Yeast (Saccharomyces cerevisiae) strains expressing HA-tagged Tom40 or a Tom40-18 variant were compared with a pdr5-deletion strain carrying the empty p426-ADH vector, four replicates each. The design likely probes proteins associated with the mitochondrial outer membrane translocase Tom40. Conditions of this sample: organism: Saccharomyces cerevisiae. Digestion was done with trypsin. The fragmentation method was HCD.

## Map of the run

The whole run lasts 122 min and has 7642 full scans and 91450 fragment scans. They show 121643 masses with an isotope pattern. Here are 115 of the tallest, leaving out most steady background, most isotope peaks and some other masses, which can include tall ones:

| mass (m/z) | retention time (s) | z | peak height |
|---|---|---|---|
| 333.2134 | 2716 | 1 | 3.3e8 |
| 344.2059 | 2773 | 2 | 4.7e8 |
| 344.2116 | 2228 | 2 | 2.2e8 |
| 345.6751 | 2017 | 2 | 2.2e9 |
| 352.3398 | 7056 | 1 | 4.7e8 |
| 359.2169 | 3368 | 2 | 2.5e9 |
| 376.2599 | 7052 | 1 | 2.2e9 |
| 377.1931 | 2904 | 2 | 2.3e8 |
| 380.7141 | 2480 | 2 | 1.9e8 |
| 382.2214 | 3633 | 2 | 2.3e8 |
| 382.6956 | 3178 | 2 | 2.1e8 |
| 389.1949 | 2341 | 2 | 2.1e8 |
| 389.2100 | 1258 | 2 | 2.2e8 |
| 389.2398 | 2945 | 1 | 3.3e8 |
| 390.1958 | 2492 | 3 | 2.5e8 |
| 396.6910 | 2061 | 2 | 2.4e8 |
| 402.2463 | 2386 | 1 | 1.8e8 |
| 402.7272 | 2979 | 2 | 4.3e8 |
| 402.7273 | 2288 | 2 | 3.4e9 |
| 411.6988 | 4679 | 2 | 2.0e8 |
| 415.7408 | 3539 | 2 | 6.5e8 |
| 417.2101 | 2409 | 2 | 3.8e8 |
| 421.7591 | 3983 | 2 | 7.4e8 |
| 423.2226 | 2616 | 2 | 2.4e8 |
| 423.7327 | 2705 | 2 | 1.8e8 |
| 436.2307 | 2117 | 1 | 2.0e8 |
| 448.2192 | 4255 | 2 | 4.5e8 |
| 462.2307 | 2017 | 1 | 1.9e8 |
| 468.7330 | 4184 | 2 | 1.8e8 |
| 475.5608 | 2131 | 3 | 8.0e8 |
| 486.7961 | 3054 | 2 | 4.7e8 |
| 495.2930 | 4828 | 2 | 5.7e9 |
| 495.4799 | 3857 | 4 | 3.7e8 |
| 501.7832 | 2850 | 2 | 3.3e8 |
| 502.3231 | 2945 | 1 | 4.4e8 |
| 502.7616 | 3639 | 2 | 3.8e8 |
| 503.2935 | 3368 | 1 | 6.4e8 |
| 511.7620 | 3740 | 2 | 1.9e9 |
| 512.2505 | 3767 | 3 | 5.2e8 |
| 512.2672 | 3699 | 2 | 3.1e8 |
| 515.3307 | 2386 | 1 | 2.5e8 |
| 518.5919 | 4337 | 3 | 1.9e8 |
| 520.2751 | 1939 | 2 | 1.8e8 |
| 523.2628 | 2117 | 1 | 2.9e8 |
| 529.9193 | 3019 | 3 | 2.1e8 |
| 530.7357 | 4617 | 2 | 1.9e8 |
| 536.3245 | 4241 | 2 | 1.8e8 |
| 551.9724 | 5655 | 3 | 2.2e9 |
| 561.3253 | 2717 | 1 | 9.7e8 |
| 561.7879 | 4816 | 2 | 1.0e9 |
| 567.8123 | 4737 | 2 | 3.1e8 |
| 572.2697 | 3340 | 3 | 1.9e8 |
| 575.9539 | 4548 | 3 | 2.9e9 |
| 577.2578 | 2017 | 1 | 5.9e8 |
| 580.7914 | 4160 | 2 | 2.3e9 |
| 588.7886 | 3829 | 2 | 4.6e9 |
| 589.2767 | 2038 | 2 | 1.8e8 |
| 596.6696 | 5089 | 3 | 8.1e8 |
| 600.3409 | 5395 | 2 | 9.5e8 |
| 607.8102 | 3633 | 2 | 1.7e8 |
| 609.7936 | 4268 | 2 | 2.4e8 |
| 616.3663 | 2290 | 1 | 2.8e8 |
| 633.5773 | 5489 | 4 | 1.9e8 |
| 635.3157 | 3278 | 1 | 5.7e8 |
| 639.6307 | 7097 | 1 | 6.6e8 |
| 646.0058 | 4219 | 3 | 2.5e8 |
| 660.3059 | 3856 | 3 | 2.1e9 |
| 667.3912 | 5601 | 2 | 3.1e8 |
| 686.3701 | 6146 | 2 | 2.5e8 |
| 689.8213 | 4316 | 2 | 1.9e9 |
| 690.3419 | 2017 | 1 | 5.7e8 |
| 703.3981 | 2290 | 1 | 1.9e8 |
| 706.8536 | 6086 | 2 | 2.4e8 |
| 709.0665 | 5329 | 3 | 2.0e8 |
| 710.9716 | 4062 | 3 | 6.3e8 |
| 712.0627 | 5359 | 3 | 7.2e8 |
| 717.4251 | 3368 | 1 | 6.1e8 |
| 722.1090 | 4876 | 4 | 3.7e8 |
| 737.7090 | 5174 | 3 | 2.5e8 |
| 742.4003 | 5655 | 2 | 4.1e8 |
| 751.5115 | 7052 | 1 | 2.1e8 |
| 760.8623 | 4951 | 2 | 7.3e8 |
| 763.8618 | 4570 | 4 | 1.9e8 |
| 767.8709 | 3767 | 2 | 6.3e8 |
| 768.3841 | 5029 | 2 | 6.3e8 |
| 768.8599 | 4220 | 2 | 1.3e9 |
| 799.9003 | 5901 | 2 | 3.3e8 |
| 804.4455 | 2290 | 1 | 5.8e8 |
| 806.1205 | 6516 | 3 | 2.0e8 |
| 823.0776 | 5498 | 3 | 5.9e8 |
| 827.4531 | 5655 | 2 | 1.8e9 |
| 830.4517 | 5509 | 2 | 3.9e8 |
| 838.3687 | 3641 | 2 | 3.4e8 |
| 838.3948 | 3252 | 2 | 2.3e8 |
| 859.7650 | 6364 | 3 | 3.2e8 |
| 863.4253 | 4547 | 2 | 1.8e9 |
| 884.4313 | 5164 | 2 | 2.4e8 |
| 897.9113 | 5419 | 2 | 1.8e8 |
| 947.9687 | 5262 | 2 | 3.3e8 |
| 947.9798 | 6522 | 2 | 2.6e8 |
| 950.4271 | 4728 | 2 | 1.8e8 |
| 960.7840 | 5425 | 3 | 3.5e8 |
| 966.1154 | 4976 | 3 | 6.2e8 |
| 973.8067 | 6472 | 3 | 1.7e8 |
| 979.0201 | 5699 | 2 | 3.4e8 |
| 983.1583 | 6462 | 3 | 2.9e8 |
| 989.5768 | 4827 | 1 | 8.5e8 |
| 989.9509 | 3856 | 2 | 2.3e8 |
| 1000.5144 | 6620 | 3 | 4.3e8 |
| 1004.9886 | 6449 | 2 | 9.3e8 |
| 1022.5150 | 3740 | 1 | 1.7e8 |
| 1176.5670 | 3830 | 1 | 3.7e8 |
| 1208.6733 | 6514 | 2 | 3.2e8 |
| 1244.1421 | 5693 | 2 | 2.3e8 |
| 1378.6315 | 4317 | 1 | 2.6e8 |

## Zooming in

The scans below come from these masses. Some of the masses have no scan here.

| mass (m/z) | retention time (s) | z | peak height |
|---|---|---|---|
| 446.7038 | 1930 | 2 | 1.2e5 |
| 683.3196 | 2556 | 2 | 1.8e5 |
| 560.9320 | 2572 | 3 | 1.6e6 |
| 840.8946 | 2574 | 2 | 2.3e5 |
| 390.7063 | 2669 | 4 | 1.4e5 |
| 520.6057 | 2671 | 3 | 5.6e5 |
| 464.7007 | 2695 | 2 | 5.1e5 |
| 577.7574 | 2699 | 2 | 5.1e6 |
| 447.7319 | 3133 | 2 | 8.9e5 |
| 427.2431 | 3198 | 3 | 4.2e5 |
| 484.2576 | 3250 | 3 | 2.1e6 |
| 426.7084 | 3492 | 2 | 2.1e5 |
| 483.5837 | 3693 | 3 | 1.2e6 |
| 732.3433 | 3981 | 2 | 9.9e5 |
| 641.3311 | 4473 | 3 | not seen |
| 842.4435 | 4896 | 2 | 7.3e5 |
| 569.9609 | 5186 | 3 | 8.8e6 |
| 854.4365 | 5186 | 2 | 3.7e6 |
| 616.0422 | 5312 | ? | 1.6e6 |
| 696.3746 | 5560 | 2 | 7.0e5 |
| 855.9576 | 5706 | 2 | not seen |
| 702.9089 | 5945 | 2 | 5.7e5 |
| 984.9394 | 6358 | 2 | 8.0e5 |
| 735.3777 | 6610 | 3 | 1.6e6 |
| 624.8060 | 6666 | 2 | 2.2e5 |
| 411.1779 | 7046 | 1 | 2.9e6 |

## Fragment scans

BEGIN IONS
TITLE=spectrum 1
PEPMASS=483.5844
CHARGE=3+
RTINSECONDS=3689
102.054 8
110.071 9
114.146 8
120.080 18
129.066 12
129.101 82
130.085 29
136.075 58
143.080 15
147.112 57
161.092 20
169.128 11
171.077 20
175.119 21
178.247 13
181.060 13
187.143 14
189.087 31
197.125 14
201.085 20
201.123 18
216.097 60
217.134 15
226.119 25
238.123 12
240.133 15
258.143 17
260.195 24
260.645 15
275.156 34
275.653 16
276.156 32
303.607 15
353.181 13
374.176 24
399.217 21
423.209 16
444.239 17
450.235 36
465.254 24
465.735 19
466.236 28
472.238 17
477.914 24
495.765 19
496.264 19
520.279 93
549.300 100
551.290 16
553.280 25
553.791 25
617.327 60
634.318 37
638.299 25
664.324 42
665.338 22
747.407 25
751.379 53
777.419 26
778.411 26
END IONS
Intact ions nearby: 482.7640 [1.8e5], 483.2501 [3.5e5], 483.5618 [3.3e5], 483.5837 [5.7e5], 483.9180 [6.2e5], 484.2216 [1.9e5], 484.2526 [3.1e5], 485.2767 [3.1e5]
Peak annotations: 520.279 is y4 | 129.101 is y1-H2O | 617.327 is y10++ | 216.097 is b2 | 147.112 is y1 | 634.318 is y5 | 276.156 is y2 | 130.085 is y1-NH3 | 747.407 is y6 | 553.280 is y9++ | 477.914 is parent-NH3+++ | 665.338 is y11-H2O++ | 399.217 is b7-H2O++ | 496.264 is y8++ 13C | 495.765 is y8++ | 120.080 is imm F | 258.143 is y2-H2O | 472.238 is DDKL internal | 260.645 is y4++ | 102.054 is imm E
Putative peptide: TNKDDKLNPFEK
Reliability: 0.99
Alternatives: nothing close

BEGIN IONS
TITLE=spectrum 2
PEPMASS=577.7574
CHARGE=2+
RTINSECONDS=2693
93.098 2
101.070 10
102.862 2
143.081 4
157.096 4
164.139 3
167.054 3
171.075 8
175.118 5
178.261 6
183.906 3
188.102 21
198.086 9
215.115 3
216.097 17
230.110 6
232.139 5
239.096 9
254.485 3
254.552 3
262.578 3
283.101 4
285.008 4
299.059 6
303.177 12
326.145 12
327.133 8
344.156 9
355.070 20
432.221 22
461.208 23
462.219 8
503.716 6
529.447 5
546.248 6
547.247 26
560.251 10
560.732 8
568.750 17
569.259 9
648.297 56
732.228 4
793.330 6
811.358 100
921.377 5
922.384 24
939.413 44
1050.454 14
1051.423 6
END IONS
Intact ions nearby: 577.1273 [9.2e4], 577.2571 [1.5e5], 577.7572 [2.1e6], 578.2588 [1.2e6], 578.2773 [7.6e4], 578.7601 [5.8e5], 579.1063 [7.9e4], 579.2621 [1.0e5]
Peak annotations: 811.358 is y7 | 648.297 is y6 | 939.413 is y8 | 547.247 is y5 | 922.384 is y8-NH3 | 461.208 is y8-H2O++ | 432.221 is y4 | 188.102 is a2 | 568.750 is parent-H2O++ | 216.097 is b2 | 303.177 is y3 | 326.145 is b3-H2O | 101.070 is imm Q | 344.156 is b3 | 198.086 is b2-H2O | 327.133 is b3-NH3 | 232.139 is y2 | 175.118 is y1 | 215.115 is y2-NH3
Putative peptide: NTQYTDEAGR
Reliability: 0.99
Alternatives: nothing close

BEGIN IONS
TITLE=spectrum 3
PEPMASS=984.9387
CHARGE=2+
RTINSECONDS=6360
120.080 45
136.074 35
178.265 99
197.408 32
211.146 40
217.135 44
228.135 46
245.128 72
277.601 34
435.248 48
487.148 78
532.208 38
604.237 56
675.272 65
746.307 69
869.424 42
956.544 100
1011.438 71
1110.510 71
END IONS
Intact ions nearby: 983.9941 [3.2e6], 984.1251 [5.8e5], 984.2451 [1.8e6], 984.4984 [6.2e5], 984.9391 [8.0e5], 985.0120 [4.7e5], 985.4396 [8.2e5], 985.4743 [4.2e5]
Peak annotations: 1011.438 is y9 | 1110.510 is y10 | 746.307 is b7 | 675.272 is b6 | 604.237 is b5
Putative peptide: [+42.0106]-MDSEVAALVIDNGSGM[+15.9949]C[+71.0371]K
Reliability: 0.90
Alternatives: nothing close

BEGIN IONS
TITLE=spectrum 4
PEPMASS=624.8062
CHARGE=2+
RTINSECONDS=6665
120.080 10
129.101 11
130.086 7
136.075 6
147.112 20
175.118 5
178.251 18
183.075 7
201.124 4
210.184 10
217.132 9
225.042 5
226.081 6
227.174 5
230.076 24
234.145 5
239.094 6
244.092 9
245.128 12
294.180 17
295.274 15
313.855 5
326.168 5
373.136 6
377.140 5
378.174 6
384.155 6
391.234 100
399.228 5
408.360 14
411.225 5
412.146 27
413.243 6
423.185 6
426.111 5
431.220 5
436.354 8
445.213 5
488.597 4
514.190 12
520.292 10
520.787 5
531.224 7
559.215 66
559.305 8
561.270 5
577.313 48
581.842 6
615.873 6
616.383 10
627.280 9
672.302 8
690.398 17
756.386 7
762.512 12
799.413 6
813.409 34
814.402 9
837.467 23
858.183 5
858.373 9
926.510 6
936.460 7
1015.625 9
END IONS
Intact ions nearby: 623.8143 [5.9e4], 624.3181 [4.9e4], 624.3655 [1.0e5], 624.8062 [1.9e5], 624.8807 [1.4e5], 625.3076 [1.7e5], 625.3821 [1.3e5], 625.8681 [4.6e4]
Peak annotations: 391.234 is y3 | 559.215 is b5 | 577.313 is y4 | 412.146 is b4 | 837.467 is y6 | 147.112 is y1 | 690.398 is y5 | 294.180 is y2 | 245.128 is PF internal | 129.101 is y1-H2O | 120.080 is imm F | 858.373 is b7 | 217.132 is PF-CO internal | 672.302 is b6 | 559.305 is y4-H2O | 183.075 is b2-H2O | 130.086 is y1-NH3 | 531.224 is a5
Putative peptide: EANN[Ammonia-loss]FLWPFK
Reliability: 0.40
Alternatives: EAN[Ammonia-loss]NFLWPFK, probability 0.35; anything else, probability 0.25
The fragments leave the site open.

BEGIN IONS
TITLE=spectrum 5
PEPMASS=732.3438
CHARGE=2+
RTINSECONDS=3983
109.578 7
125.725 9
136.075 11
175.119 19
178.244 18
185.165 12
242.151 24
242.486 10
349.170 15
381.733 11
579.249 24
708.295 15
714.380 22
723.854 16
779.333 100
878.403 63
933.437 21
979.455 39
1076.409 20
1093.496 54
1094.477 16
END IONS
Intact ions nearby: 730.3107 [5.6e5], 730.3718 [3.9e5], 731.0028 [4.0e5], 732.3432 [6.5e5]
Peak annotations: 779.333 is y6 | 878.403 is y7 | 1093.496 is y9 | 979.455 is y8 | 579.249 is y4 | 242.151 is b3 | 175.119 is y1 | 708.295 is y5 | 349.170 is y2
Putative peptide: AGLENTVAETEC[+71.0371]R
Reliability: 0.90
Alternatives: nothing close

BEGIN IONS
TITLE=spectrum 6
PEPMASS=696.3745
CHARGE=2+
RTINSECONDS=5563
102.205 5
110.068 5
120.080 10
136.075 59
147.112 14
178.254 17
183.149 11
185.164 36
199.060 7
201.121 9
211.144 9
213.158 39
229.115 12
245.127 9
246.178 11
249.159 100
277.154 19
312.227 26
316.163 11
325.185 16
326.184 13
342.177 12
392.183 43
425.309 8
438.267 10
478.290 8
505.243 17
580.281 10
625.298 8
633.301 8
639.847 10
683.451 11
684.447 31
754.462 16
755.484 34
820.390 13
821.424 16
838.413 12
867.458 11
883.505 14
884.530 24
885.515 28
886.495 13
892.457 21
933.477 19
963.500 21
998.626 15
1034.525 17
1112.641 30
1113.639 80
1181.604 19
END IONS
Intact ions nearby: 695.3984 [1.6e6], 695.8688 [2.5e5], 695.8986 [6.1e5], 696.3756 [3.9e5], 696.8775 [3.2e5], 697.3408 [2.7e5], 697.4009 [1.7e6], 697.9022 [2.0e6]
Peak annotations: 892.457 is y8 | 963.500 is y9 | 1181.604 is y11 | 821.424 is y7 | 183.149 is a2 | 120.080 is imm F | 580.281 is y5 | 211.144 is b2
Putative peptide: LPFAAAQIGNSFR
Reliability: 0.90
Alternatives: nothing close

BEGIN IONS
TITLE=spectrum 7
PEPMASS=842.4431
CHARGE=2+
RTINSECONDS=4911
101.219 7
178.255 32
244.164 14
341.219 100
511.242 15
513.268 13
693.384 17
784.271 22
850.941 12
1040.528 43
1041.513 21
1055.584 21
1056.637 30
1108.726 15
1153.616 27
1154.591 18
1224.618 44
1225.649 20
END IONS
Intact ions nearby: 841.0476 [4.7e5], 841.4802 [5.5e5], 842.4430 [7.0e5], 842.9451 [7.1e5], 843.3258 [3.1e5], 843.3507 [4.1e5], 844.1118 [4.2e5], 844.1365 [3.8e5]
Peak annotations: 1224.618 is y11-NH3 | 1040.528 is b9 | 1153.616 is b10 | 244.164 is y2 | 513.268 is y5-H2O
Putative peptide: TVELQEKPDLAESPK
Reliability: 0.50
Alternatives: anything else, probability 0.50

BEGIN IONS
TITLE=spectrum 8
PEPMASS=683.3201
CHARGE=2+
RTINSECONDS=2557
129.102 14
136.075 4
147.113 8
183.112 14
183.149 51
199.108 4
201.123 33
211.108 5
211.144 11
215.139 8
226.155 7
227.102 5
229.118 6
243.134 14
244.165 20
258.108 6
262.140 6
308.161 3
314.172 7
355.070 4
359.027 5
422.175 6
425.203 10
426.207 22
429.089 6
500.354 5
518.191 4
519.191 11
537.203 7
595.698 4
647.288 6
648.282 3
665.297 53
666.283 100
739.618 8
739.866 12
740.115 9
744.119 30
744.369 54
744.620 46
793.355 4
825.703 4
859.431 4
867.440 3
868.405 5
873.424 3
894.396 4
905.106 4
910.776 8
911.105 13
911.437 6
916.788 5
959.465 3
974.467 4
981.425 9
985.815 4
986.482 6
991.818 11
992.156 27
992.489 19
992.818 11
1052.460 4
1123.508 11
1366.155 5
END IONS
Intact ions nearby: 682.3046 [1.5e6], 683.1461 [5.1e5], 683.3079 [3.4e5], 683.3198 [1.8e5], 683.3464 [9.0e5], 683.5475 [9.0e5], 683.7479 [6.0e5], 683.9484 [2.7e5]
Peak annotations: 129.102 is y1-H2O | 243.134 is b2 | 1123.508 is y10 | 981.425 is y8 | 147.113 is y1 | 215.139 is a2 | 314.172 is b3 | 793.355 is y6 | 1052.460 is y9 | 894.396 is y7
Putative peptide: IEAASTTQDQC[+71.0371]K
Reliability: 0.90
Alternatives: nothing close

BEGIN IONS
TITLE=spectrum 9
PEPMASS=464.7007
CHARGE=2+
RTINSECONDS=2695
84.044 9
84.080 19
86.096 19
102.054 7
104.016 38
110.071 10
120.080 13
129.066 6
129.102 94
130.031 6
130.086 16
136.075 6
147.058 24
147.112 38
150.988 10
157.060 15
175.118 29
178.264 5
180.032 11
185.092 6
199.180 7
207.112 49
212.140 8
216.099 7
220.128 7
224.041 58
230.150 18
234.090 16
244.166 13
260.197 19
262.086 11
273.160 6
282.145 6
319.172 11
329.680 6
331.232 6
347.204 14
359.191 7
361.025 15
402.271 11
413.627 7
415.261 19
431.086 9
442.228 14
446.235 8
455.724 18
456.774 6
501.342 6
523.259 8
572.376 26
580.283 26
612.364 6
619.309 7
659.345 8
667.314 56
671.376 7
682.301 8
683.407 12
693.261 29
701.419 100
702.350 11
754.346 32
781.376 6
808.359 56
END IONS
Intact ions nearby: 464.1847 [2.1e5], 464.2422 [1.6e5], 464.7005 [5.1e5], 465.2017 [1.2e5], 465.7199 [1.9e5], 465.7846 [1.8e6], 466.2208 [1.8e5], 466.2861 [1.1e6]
Peak annotations: 667.314 is y7 | 754.346 is y8 | 175.118 is y1 | 580.283 is y6 | 147.058 is a1 | 234.090 is a2 | 120.080 is imm F | 262.086 is b2 | 319.172 is y3 | 523.259 is y5
Putative peptide: C[+71.0371]SSGGFGSR
Reliability: 0.90
Alternatives: nothing close

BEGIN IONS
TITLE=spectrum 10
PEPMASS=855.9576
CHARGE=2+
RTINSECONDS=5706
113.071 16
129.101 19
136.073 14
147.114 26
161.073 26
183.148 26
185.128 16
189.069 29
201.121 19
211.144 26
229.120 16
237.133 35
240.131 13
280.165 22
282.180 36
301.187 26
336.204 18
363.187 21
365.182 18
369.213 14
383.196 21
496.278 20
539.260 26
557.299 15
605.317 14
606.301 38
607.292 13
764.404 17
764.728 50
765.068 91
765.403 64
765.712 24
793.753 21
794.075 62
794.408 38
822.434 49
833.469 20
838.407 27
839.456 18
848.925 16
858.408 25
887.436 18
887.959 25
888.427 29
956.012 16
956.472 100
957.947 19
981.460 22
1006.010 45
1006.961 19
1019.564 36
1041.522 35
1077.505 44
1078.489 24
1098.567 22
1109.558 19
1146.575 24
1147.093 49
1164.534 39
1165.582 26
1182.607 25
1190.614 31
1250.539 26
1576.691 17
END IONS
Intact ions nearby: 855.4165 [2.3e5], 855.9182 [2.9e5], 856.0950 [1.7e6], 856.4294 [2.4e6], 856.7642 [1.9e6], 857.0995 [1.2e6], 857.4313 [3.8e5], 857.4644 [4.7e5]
Peak annotations: nothing assigned
Putative peptide: not identified

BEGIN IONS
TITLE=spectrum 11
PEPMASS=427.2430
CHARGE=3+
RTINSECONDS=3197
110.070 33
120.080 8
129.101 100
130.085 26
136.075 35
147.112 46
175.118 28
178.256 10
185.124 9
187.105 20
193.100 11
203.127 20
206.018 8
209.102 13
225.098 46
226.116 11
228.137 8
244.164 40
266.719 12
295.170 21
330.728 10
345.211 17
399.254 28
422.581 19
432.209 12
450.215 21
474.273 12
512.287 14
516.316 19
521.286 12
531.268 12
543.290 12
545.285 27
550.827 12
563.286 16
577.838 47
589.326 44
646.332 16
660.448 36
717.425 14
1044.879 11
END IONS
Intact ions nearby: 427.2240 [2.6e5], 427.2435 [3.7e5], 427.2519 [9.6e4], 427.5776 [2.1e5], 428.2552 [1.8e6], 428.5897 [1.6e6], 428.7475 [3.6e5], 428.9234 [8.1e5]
Peak annotations: 129.101 is y1-H2O | 147.112 is y1 | 225.098 is b2 | 589.326 is y5 | 244.164 is y2 | 110.070 is imm H | 545.285 is b6-H2O | 130.085 is y1-NH3 | 295.170 is y5++ | 345.211 is y3 | 563.286 is b6 | 717.425 is y6 | 474.273 is y4-H2O | 226.116 is PGA internal | 120.080 is imm F
Putative peptide: HSPGAIKPFTPK
Reliability: 0.99
Alternatives: nothing close

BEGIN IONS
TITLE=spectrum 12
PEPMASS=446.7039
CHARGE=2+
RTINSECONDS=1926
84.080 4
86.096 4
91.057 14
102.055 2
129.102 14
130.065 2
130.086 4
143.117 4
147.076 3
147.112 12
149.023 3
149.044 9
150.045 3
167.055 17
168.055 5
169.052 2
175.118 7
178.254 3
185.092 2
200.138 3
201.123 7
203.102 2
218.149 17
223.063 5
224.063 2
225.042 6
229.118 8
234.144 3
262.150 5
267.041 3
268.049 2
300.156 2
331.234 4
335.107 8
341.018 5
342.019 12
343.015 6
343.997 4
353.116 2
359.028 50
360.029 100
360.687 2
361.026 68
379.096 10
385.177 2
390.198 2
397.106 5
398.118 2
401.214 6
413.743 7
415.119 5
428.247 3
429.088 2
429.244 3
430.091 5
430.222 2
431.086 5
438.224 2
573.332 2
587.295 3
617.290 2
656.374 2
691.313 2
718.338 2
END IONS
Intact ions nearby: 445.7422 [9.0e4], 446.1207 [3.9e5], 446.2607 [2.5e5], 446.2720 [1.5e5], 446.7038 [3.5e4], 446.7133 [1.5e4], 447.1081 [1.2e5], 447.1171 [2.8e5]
Peak annotations: 175.118 is y1 | 401.214 is y3 | 147.076 is a2 | 718.338 is y6 | 617.290 is y5 | 102.055 is imm E
Putative peptide: SSTTDPER
Reliability: 0.90
Alternatives: nothing close

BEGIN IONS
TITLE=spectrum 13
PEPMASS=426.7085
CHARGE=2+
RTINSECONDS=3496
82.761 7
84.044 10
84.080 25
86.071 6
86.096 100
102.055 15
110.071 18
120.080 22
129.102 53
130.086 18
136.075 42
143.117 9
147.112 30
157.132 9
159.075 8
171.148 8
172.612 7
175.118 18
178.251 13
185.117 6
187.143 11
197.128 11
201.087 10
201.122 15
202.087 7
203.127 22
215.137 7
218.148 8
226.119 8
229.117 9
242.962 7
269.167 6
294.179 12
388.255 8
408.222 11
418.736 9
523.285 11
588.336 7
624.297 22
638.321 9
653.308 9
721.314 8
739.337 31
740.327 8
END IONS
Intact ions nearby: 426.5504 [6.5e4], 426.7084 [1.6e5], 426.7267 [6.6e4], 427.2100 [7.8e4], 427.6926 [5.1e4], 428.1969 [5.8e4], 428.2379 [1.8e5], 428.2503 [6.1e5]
Peak annotations: 86.096 is imm L/I | 129.102 is y1-H2O | 147.112 is y1 | 84.080 is imm K-NH3 | 120.080 is imm F | 624.297 is y5 | 130.086 is y1-NH3 | 201.122 is a2 | 294.179 is y2 | 408.222 is y3 | 229.117 is b2 | 721.314 is y6-H2O
Putative peptide: IDTDNFK
Reliability: 0.85
Alternatives: anything else, probability 0.15

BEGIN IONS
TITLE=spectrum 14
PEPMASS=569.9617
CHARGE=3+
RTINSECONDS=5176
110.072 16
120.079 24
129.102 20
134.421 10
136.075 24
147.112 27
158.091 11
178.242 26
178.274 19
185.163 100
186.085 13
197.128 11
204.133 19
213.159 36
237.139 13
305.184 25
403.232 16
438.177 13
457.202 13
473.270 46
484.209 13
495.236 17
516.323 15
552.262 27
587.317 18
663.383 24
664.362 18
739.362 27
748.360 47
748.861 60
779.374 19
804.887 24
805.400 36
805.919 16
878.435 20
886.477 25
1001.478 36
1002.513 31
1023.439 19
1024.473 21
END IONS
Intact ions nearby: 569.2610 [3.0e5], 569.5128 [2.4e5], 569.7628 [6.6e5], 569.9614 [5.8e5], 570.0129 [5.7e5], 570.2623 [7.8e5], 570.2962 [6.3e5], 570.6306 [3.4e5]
Peak annotations: 185.163 is a2 | 748.861 is y13++ 13C | 748.360 is y13++ | 473.270 is y5 | 213.159 is b2 | 739.362 is y13-H2O++ | 147.112 is y1 | 305.184 is y3 | 886.477 is y8 | 129.102 is y1-H2O | 204.133 is y2 | 587.317 is y6 | 110.072 is imm H | 237.139 is y5++
Putative peptide: VIEDLHDWINPATGK
Reliability: 0.99
Alternatives: nothing close

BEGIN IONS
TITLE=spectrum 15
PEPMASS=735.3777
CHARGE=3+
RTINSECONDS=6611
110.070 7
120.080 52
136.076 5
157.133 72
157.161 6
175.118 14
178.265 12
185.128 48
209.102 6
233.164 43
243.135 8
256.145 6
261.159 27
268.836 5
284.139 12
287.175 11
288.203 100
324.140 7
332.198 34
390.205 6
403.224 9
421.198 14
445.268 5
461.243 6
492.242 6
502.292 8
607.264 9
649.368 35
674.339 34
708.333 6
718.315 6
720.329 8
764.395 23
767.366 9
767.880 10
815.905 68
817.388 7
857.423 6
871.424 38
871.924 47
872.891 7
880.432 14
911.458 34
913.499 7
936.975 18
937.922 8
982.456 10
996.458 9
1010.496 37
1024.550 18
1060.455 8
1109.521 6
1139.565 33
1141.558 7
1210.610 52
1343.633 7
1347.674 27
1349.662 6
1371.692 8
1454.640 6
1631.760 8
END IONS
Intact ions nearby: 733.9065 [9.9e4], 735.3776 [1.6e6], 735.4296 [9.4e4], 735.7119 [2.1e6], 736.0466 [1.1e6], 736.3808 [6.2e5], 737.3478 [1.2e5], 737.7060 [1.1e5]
Peak annotations: 288.203 is y2 | 157.133 is a2 | 815.905 is y13++ | 1210.610 is y10 | 120.080 is imm F | 185.128 is b2 | 871.924 is y14-NH3++ | 233.164 is LF-CO internal | 871.424 is y14-H2O++ | 1010.496 is y16++ | 649.368 is y5 | 911.458 is y7 | 332.198 is b3 | 674.339 is y11++ | 1139.565 is y9 | 261.159 is LF internal | 1347.674 is y11 | 764.395 is y6 | 1024.550 is y8 | 936.975 is y15++ | 175.118 is y1 | 880.432 is y14++ | 421.198 is PWH internal | 284.139 is PW internal | 607.264 is PWHAD internal | 767.366 is y12++ | 403.224 is y3 | 243.135 is y4-NH3++ | 502.292 is y4 | 110.070 is imm H | 209.102 is HA internal | 256.145 is PW-CO internal | 390.205 is FLE internal
Putative peptide: ALFLEPWHADIFDFVDIR
Reliability: 0.99
Alternatives: nothing close

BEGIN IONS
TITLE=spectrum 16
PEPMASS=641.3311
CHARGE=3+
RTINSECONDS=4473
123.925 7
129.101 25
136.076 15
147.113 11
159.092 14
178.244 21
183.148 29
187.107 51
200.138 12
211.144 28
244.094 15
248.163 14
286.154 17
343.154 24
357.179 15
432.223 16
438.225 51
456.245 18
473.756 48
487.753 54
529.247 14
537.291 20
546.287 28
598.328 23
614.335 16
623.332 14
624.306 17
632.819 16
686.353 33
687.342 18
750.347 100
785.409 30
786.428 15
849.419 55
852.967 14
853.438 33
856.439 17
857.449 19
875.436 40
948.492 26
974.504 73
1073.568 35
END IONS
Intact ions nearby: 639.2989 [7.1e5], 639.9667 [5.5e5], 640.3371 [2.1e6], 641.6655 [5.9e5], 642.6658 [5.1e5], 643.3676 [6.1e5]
Peak annotations: 750.347 is y7 | 974.504 is b11 | 849.419 is y8 | 487.753 is b11++ | 438.225 is b10++ | 875.436 is b10 | 1073.568 is b12 | 183.148 is a2 | 546.287 is y5 | 211.144 is b2 | 948.492 is y9 | 129.101 is y1-H2O | 537.291 is b12++ | 856.439 is y18++ | 244.094 is EN internal | 147.113 is y1
Putative peptide: PLVGGHEGAGVVVGM[Oxidation]GENVK
Reliability: 0.90
Alternatives: nothing close

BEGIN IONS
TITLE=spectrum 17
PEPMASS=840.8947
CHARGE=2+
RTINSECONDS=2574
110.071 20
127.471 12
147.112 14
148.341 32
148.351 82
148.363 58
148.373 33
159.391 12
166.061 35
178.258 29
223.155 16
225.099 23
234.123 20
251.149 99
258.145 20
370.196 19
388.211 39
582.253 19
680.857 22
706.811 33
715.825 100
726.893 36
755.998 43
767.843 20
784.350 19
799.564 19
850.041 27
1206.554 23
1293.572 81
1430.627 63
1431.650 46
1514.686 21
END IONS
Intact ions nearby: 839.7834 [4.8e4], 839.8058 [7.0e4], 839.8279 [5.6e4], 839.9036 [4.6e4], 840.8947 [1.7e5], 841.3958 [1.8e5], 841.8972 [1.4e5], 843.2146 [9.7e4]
Peak annotations: 715.825 is y12++ | 251.149 is b2 | 1293.572 is y11 | 1430.627 is y12 | 388.211 is b3 | 706.811 is y12-H2O++ | 1206.554 is y10 | 225.099 is HS internal | 258.145 is y2-H2O | 110.071 is imm H | 767.843 is b13++ | 784.350 is y13++ | 582.253 is b10++ | 370.196 is b3-H2O | 223.155 is a2 | 147.112 is y1
Putative peptide: LHHSSDQTEQELEK
Reliability: 0.90
Alternatives: nothing close

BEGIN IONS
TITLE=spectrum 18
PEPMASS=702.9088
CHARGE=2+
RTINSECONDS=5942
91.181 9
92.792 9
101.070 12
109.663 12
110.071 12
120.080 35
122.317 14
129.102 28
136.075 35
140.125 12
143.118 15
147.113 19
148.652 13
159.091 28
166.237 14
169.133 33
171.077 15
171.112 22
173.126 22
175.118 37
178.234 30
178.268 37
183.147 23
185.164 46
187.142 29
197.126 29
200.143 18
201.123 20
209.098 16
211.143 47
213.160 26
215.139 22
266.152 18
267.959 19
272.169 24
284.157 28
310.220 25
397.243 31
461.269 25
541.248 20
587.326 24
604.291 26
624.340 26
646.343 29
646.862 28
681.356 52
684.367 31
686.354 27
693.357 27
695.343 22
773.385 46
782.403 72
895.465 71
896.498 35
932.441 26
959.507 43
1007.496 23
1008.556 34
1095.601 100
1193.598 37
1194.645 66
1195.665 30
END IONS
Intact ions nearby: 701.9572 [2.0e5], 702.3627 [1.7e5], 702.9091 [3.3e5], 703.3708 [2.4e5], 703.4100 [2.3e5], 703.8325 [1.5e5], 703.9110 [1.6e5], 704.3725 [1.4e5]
Peak annotations: 1095.601 is y11 | 782.403 is y8 | 681.356 is y7 | 211.143 is b2 | 136.075 is imm Y | 397.243 is b4 | 129.102 is y1-H2O | 284.157 is PVS internal | 624.340 is y6 | 461.269 is y5 | 183.147 is a2 | 147.113 is y1 | 266.152 is PVS-H2O internal
Putative peptide: IPVSIITGYLGSGK
Reliability: 0.99
Alternatives: nothing close

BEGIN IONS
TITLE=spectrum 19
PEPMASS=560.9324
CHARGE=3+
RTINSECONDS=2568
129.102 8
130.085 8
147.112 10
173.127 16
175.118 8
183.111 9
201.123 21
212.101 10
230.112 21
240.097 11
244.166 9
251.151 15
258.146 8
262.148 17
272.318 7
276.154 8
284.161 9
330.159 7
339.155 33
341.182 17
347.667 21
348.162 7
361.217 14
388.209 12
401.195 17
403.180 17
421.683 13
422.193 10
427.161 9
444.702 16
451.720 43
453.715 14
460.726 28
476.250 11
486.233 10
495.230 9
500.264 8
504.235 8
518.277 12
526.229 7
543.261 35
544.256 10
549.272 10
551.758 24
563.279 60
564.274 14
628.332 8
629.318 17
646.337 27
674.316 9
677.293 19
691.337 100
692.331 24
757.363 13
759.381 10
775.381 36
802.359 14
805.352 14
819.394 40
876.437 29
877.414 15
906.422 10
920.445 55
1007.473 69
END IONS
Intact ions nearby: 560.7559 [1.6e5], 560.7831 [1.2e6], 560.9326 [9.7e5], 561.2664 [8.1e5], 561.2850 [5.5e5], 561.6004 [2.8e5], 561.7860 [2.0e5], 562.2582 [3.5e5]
The same neutral mass as scan 17, at another charge and at about the same time. The peaks in common include scan 17's b2, b3 and y1.
Peak annotations: 775.381 is y6 | 339.155 is b6++ | 876.437 is y7 | 646.337 is y5 | 551.758 is y9-NH3++ | 677.293 is b6 | 403.180 is b7++ | 629.318 is y5-NH3 | 444.702 is b8-H2O++ | 251.151 is b2 | 805.352 is b7 | 453.715 is b8++ | 757.363 is y6-H2O | 518.277 is y4 | 388.209 is b3 | 906.422 is b8 | 147.112 is y1 | 544.256 is b5-H2O | 276.154 is y2 | 258.146 is y2-H2O | 500.264 is y4-H2O | 130.085 is y1-NH3 | 628.332 is y5-H2O | 129.102 is y1-H2O
Putative peptide: LHHSSDQTEQELEK
Reliability: 0.99
Alternatives: nothing close
Further peaks fit a co-eluting peptide: ISTQQSDVSR, 2+, precursor 560.78. Ions: 175.118 is y1 | 201.123 is b2 | 262.148 is y2 | 361.217 is y3 | 563.279 is y5 | 691.337 is y6 | 819.394 is y7 | 920.445 is y8 | 1007.473 is y9

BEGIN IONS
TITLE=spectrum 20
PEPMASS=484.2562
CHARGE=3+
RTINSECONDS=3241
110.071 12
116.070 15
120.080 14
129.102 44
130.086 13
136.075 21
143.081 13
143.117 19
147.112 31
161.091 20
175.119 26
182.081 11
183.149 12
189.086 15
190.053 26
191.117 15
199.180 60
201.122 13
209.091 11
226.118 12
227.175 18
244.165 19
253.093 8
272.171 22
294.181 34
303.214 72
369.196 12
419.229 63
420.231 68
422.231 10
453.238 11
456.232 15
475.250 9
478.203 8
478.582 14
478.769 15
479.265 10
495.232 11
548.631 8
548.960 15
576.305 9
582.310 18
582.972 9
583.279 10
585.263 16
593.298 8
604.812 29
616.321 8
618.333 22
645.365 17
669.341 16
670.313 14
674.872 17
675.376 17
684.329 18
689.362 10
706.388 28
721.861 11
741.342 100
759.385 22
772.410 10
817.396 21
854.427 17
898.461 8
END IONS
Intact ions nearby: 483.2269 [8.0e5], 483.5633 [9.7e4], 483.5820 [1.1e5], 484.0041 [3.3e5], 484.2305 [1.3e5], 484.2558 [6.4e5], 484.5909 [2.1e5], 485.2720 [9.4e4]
Peak annotations: 604.812 is y10++ | 706.388 is y6 | 136.075 is imm Y | 478.769 is y8++ | 478.582 is parent-NH3+++ | 226.118 is b2-NH3 | 110.071 is imm H | 495.232 is b4 | 182.081 is y1 | 422.231 is y7++ | 689.362 is y6-NH3 | 576.305 is b10-NH3++ | 478.203 is b4-NH3
Putative peptide: NKHDLHLRPGTY
Reliability: 0.99
Alternatives: nothing close

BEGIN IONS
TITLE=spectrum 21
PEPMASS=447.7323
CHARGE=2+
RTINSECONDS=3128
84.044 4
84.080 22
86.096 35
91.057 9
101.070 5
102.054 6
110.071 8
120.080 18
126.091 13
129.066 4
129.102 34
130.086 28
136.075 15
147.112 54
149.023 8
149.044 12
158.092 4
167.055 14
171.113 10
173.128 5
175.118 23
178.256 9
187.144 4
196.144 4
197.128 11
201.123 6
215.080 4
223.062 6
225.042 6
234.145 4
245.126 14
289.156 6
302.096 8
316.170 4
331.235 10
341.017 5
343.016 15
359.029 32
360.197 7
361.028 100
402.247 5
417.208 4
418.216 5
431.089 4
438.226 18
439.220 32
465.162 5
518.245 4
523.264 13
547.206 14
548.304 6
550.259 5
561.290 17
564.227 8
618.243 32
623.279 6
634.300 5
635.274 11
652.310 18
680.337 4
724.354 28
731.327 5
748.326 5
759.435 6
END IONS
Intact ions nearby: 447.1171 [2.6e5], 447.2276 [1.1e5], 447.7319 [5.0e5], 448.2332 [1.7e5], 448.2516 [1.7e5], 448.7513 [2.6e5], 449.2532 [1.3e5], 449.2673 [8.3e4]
Peak annotations: 147.112 is y1 | 86.096 is imm L/I | 129.102 is y1-H2O | 618.243 is b5-NH3 | 439.220 is parent-NH3++ | 130.086 is y1-NH3 | 724.354 is y6 | 84.080 is imm K-NH3 | 561.290 is y5 | 136.075 is imm Y | 547.206 is b4-NH3 | 635.274 is b5 | 331.235 is y3 | 171.113 is b1 | 564.227 is b4 | 465.162 is YDDA internal | 731.327 is b6-NH3 | 316.170 is b2-H2O
Putative peptide: [Acetyl]-KYDDAIK
Reliability: 0.90
Alternatives: nothing close

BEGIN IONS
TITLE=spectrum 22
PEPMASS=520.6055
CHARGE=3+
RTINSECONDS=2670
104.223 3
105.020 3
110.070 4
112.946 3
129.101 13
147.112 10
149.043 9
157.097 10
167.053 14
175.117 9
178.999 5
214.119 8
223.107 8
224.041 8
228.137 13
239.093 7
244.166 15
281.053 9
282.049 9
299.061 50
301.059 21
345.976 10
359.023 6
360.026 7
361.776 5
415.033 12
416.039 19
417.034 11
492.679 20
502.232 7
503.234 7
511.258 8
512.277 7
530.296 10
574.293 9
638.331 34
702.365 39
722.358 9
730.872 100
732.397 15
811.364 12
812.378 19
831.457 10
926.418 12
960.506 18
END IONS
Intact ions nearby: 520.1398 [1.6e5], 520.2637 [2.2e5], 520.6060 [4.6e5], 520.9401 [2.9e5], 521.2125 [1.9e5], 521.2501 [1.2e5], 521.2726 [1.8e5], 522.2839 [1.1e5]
Peak annotations: 730.872 is y14++ | 702.365 is y13++ | 638.331 is y11++ | 960.506 is y8 | 732.397 is y6 | 129.101 is a2 | 157.097 is b2 | 530.296 is y9++ | 831.457 is y7 | 175.117 is y1 | 722.358 is y14-NH3++ | 214.119 is b3
Putative peptide: VGGASEVEVGEKKDR
Reliability: 0.99
Alternatives: nothing close

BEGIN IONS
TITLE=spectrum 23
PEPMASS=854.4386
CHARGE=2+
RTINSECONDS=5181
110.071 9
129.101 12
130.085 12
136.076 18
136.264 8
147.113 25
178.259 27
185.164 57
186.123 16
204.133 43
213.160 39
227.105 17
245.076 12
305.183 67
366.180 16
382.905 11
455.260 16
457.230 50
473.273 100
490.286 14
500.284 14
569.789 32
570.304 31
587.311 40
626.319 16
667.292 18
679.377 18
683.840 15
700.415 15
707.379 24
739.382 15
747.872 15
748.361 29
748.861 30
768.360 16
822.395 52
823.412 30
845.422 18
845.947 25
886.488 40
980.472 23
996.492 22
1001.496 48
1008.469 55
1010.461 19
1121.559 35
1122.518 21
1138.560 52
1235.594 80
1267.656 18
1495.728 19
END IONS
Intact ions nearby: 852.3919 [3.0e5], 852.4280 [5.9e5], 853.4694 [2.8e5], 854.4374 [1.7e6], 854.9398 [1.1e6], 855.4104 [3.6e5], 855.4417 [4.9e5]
Same neutral mass as scan 14, at another charge and at about the same time. Recurring here: that scan's b2, y1, y2, y3, y5, y6, y8 and y13++.
Peak annotations: 473.273 is y5 | 1235.594 is b10 | 305.183 is y3 | 185.164 is a2 | 1008.469 is b8 | 822.395 is b7 | 1138.560 is y10 | 457.230 is b4 | 1001.496 is y9 | 204.133 is y2 | 587.311 is y6 | 886.488 is y8 | 213.160 is b2 | 1121.559 is b9 | 569.789 is y10++ | 570.304 is b5 | 748.861 is y13++ 13C | 748.361 is y13++ | 147.113 is y1 | 707.379 is b6 | 1495.728 is y13 | 679.377 is a6 | 845.422 is parent-H2O++ | 366.180 is DLH internal | 626.319 is y11++ | 455.260 is y5-H2O | 186.123 is y2-H2O | 683.840 is y12++ | 129.101 is y1-H2O | 245.076 is ED internal | 130.085 is y1-NH3 | 110.071 is imm H
Putative peptide: VIEDLHDWINPATGK
Reliability: 0.99
Alternatives: nothing close

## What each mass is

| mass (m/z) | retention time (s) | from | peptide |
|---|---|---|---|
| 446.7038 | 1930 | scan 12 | SSTTDPER |
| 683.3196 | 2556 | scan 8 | IEAASTTQDQC[+71.0371]K |
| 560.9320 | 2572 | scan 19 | LHHSSDQTEQELEK |
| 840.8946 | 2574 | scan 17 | LHHSSDQTEQELEK |
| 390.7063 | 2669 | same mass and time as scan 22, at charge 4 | VGGASEVEVGEKKDR |
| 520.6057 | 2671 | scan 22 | VGGASEVEVGEKKDR |
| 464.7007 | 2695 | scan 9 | C[+71.0371]SSGGFGSR |
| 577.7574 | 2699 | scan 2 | NTQYTDEAGR |
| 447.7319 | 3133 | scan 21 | [Acetyl]-KYDDAIK |
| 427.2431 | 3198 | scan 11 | HSPGAIKPFTPK |
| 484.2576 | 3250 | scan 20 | NKHDLHLRPGTY |
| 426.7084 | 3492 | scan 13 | IDTDNFK |
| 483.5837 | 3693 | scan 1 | TNKDDKLNPFEK |
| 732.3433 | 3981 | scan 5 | AGLENTVAETEC[+71.0371]R |
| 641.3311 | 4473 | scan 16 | PLVGGHEGAGVVVGM[Oxidation]GENVK |
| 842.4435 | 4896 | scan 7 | TVELQEKPDLAESPK (uncertain) |
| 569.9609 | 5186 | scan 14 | VIEDLHDWINPATGK |
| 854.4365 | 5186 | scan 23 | VIEDLHDWINPATGK |
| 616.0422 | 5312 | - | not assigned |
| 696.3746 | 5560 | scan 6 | LPFAAAQIGNSFR |
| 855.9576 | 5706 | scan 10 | not assigned |
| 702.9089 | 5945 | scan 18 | IPVSIITGYLGSGK |
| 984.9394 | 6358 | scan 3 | [+42.0106]-MDSEVAALVIDNGSGM[+15.9949]C[+71.0371]K |
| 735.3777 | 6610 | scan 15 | ALFLEPWHADIFDFVDIR |
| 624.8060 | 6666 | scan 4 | EANN[Ammonia-loss]FLWPFK (only a guess) |
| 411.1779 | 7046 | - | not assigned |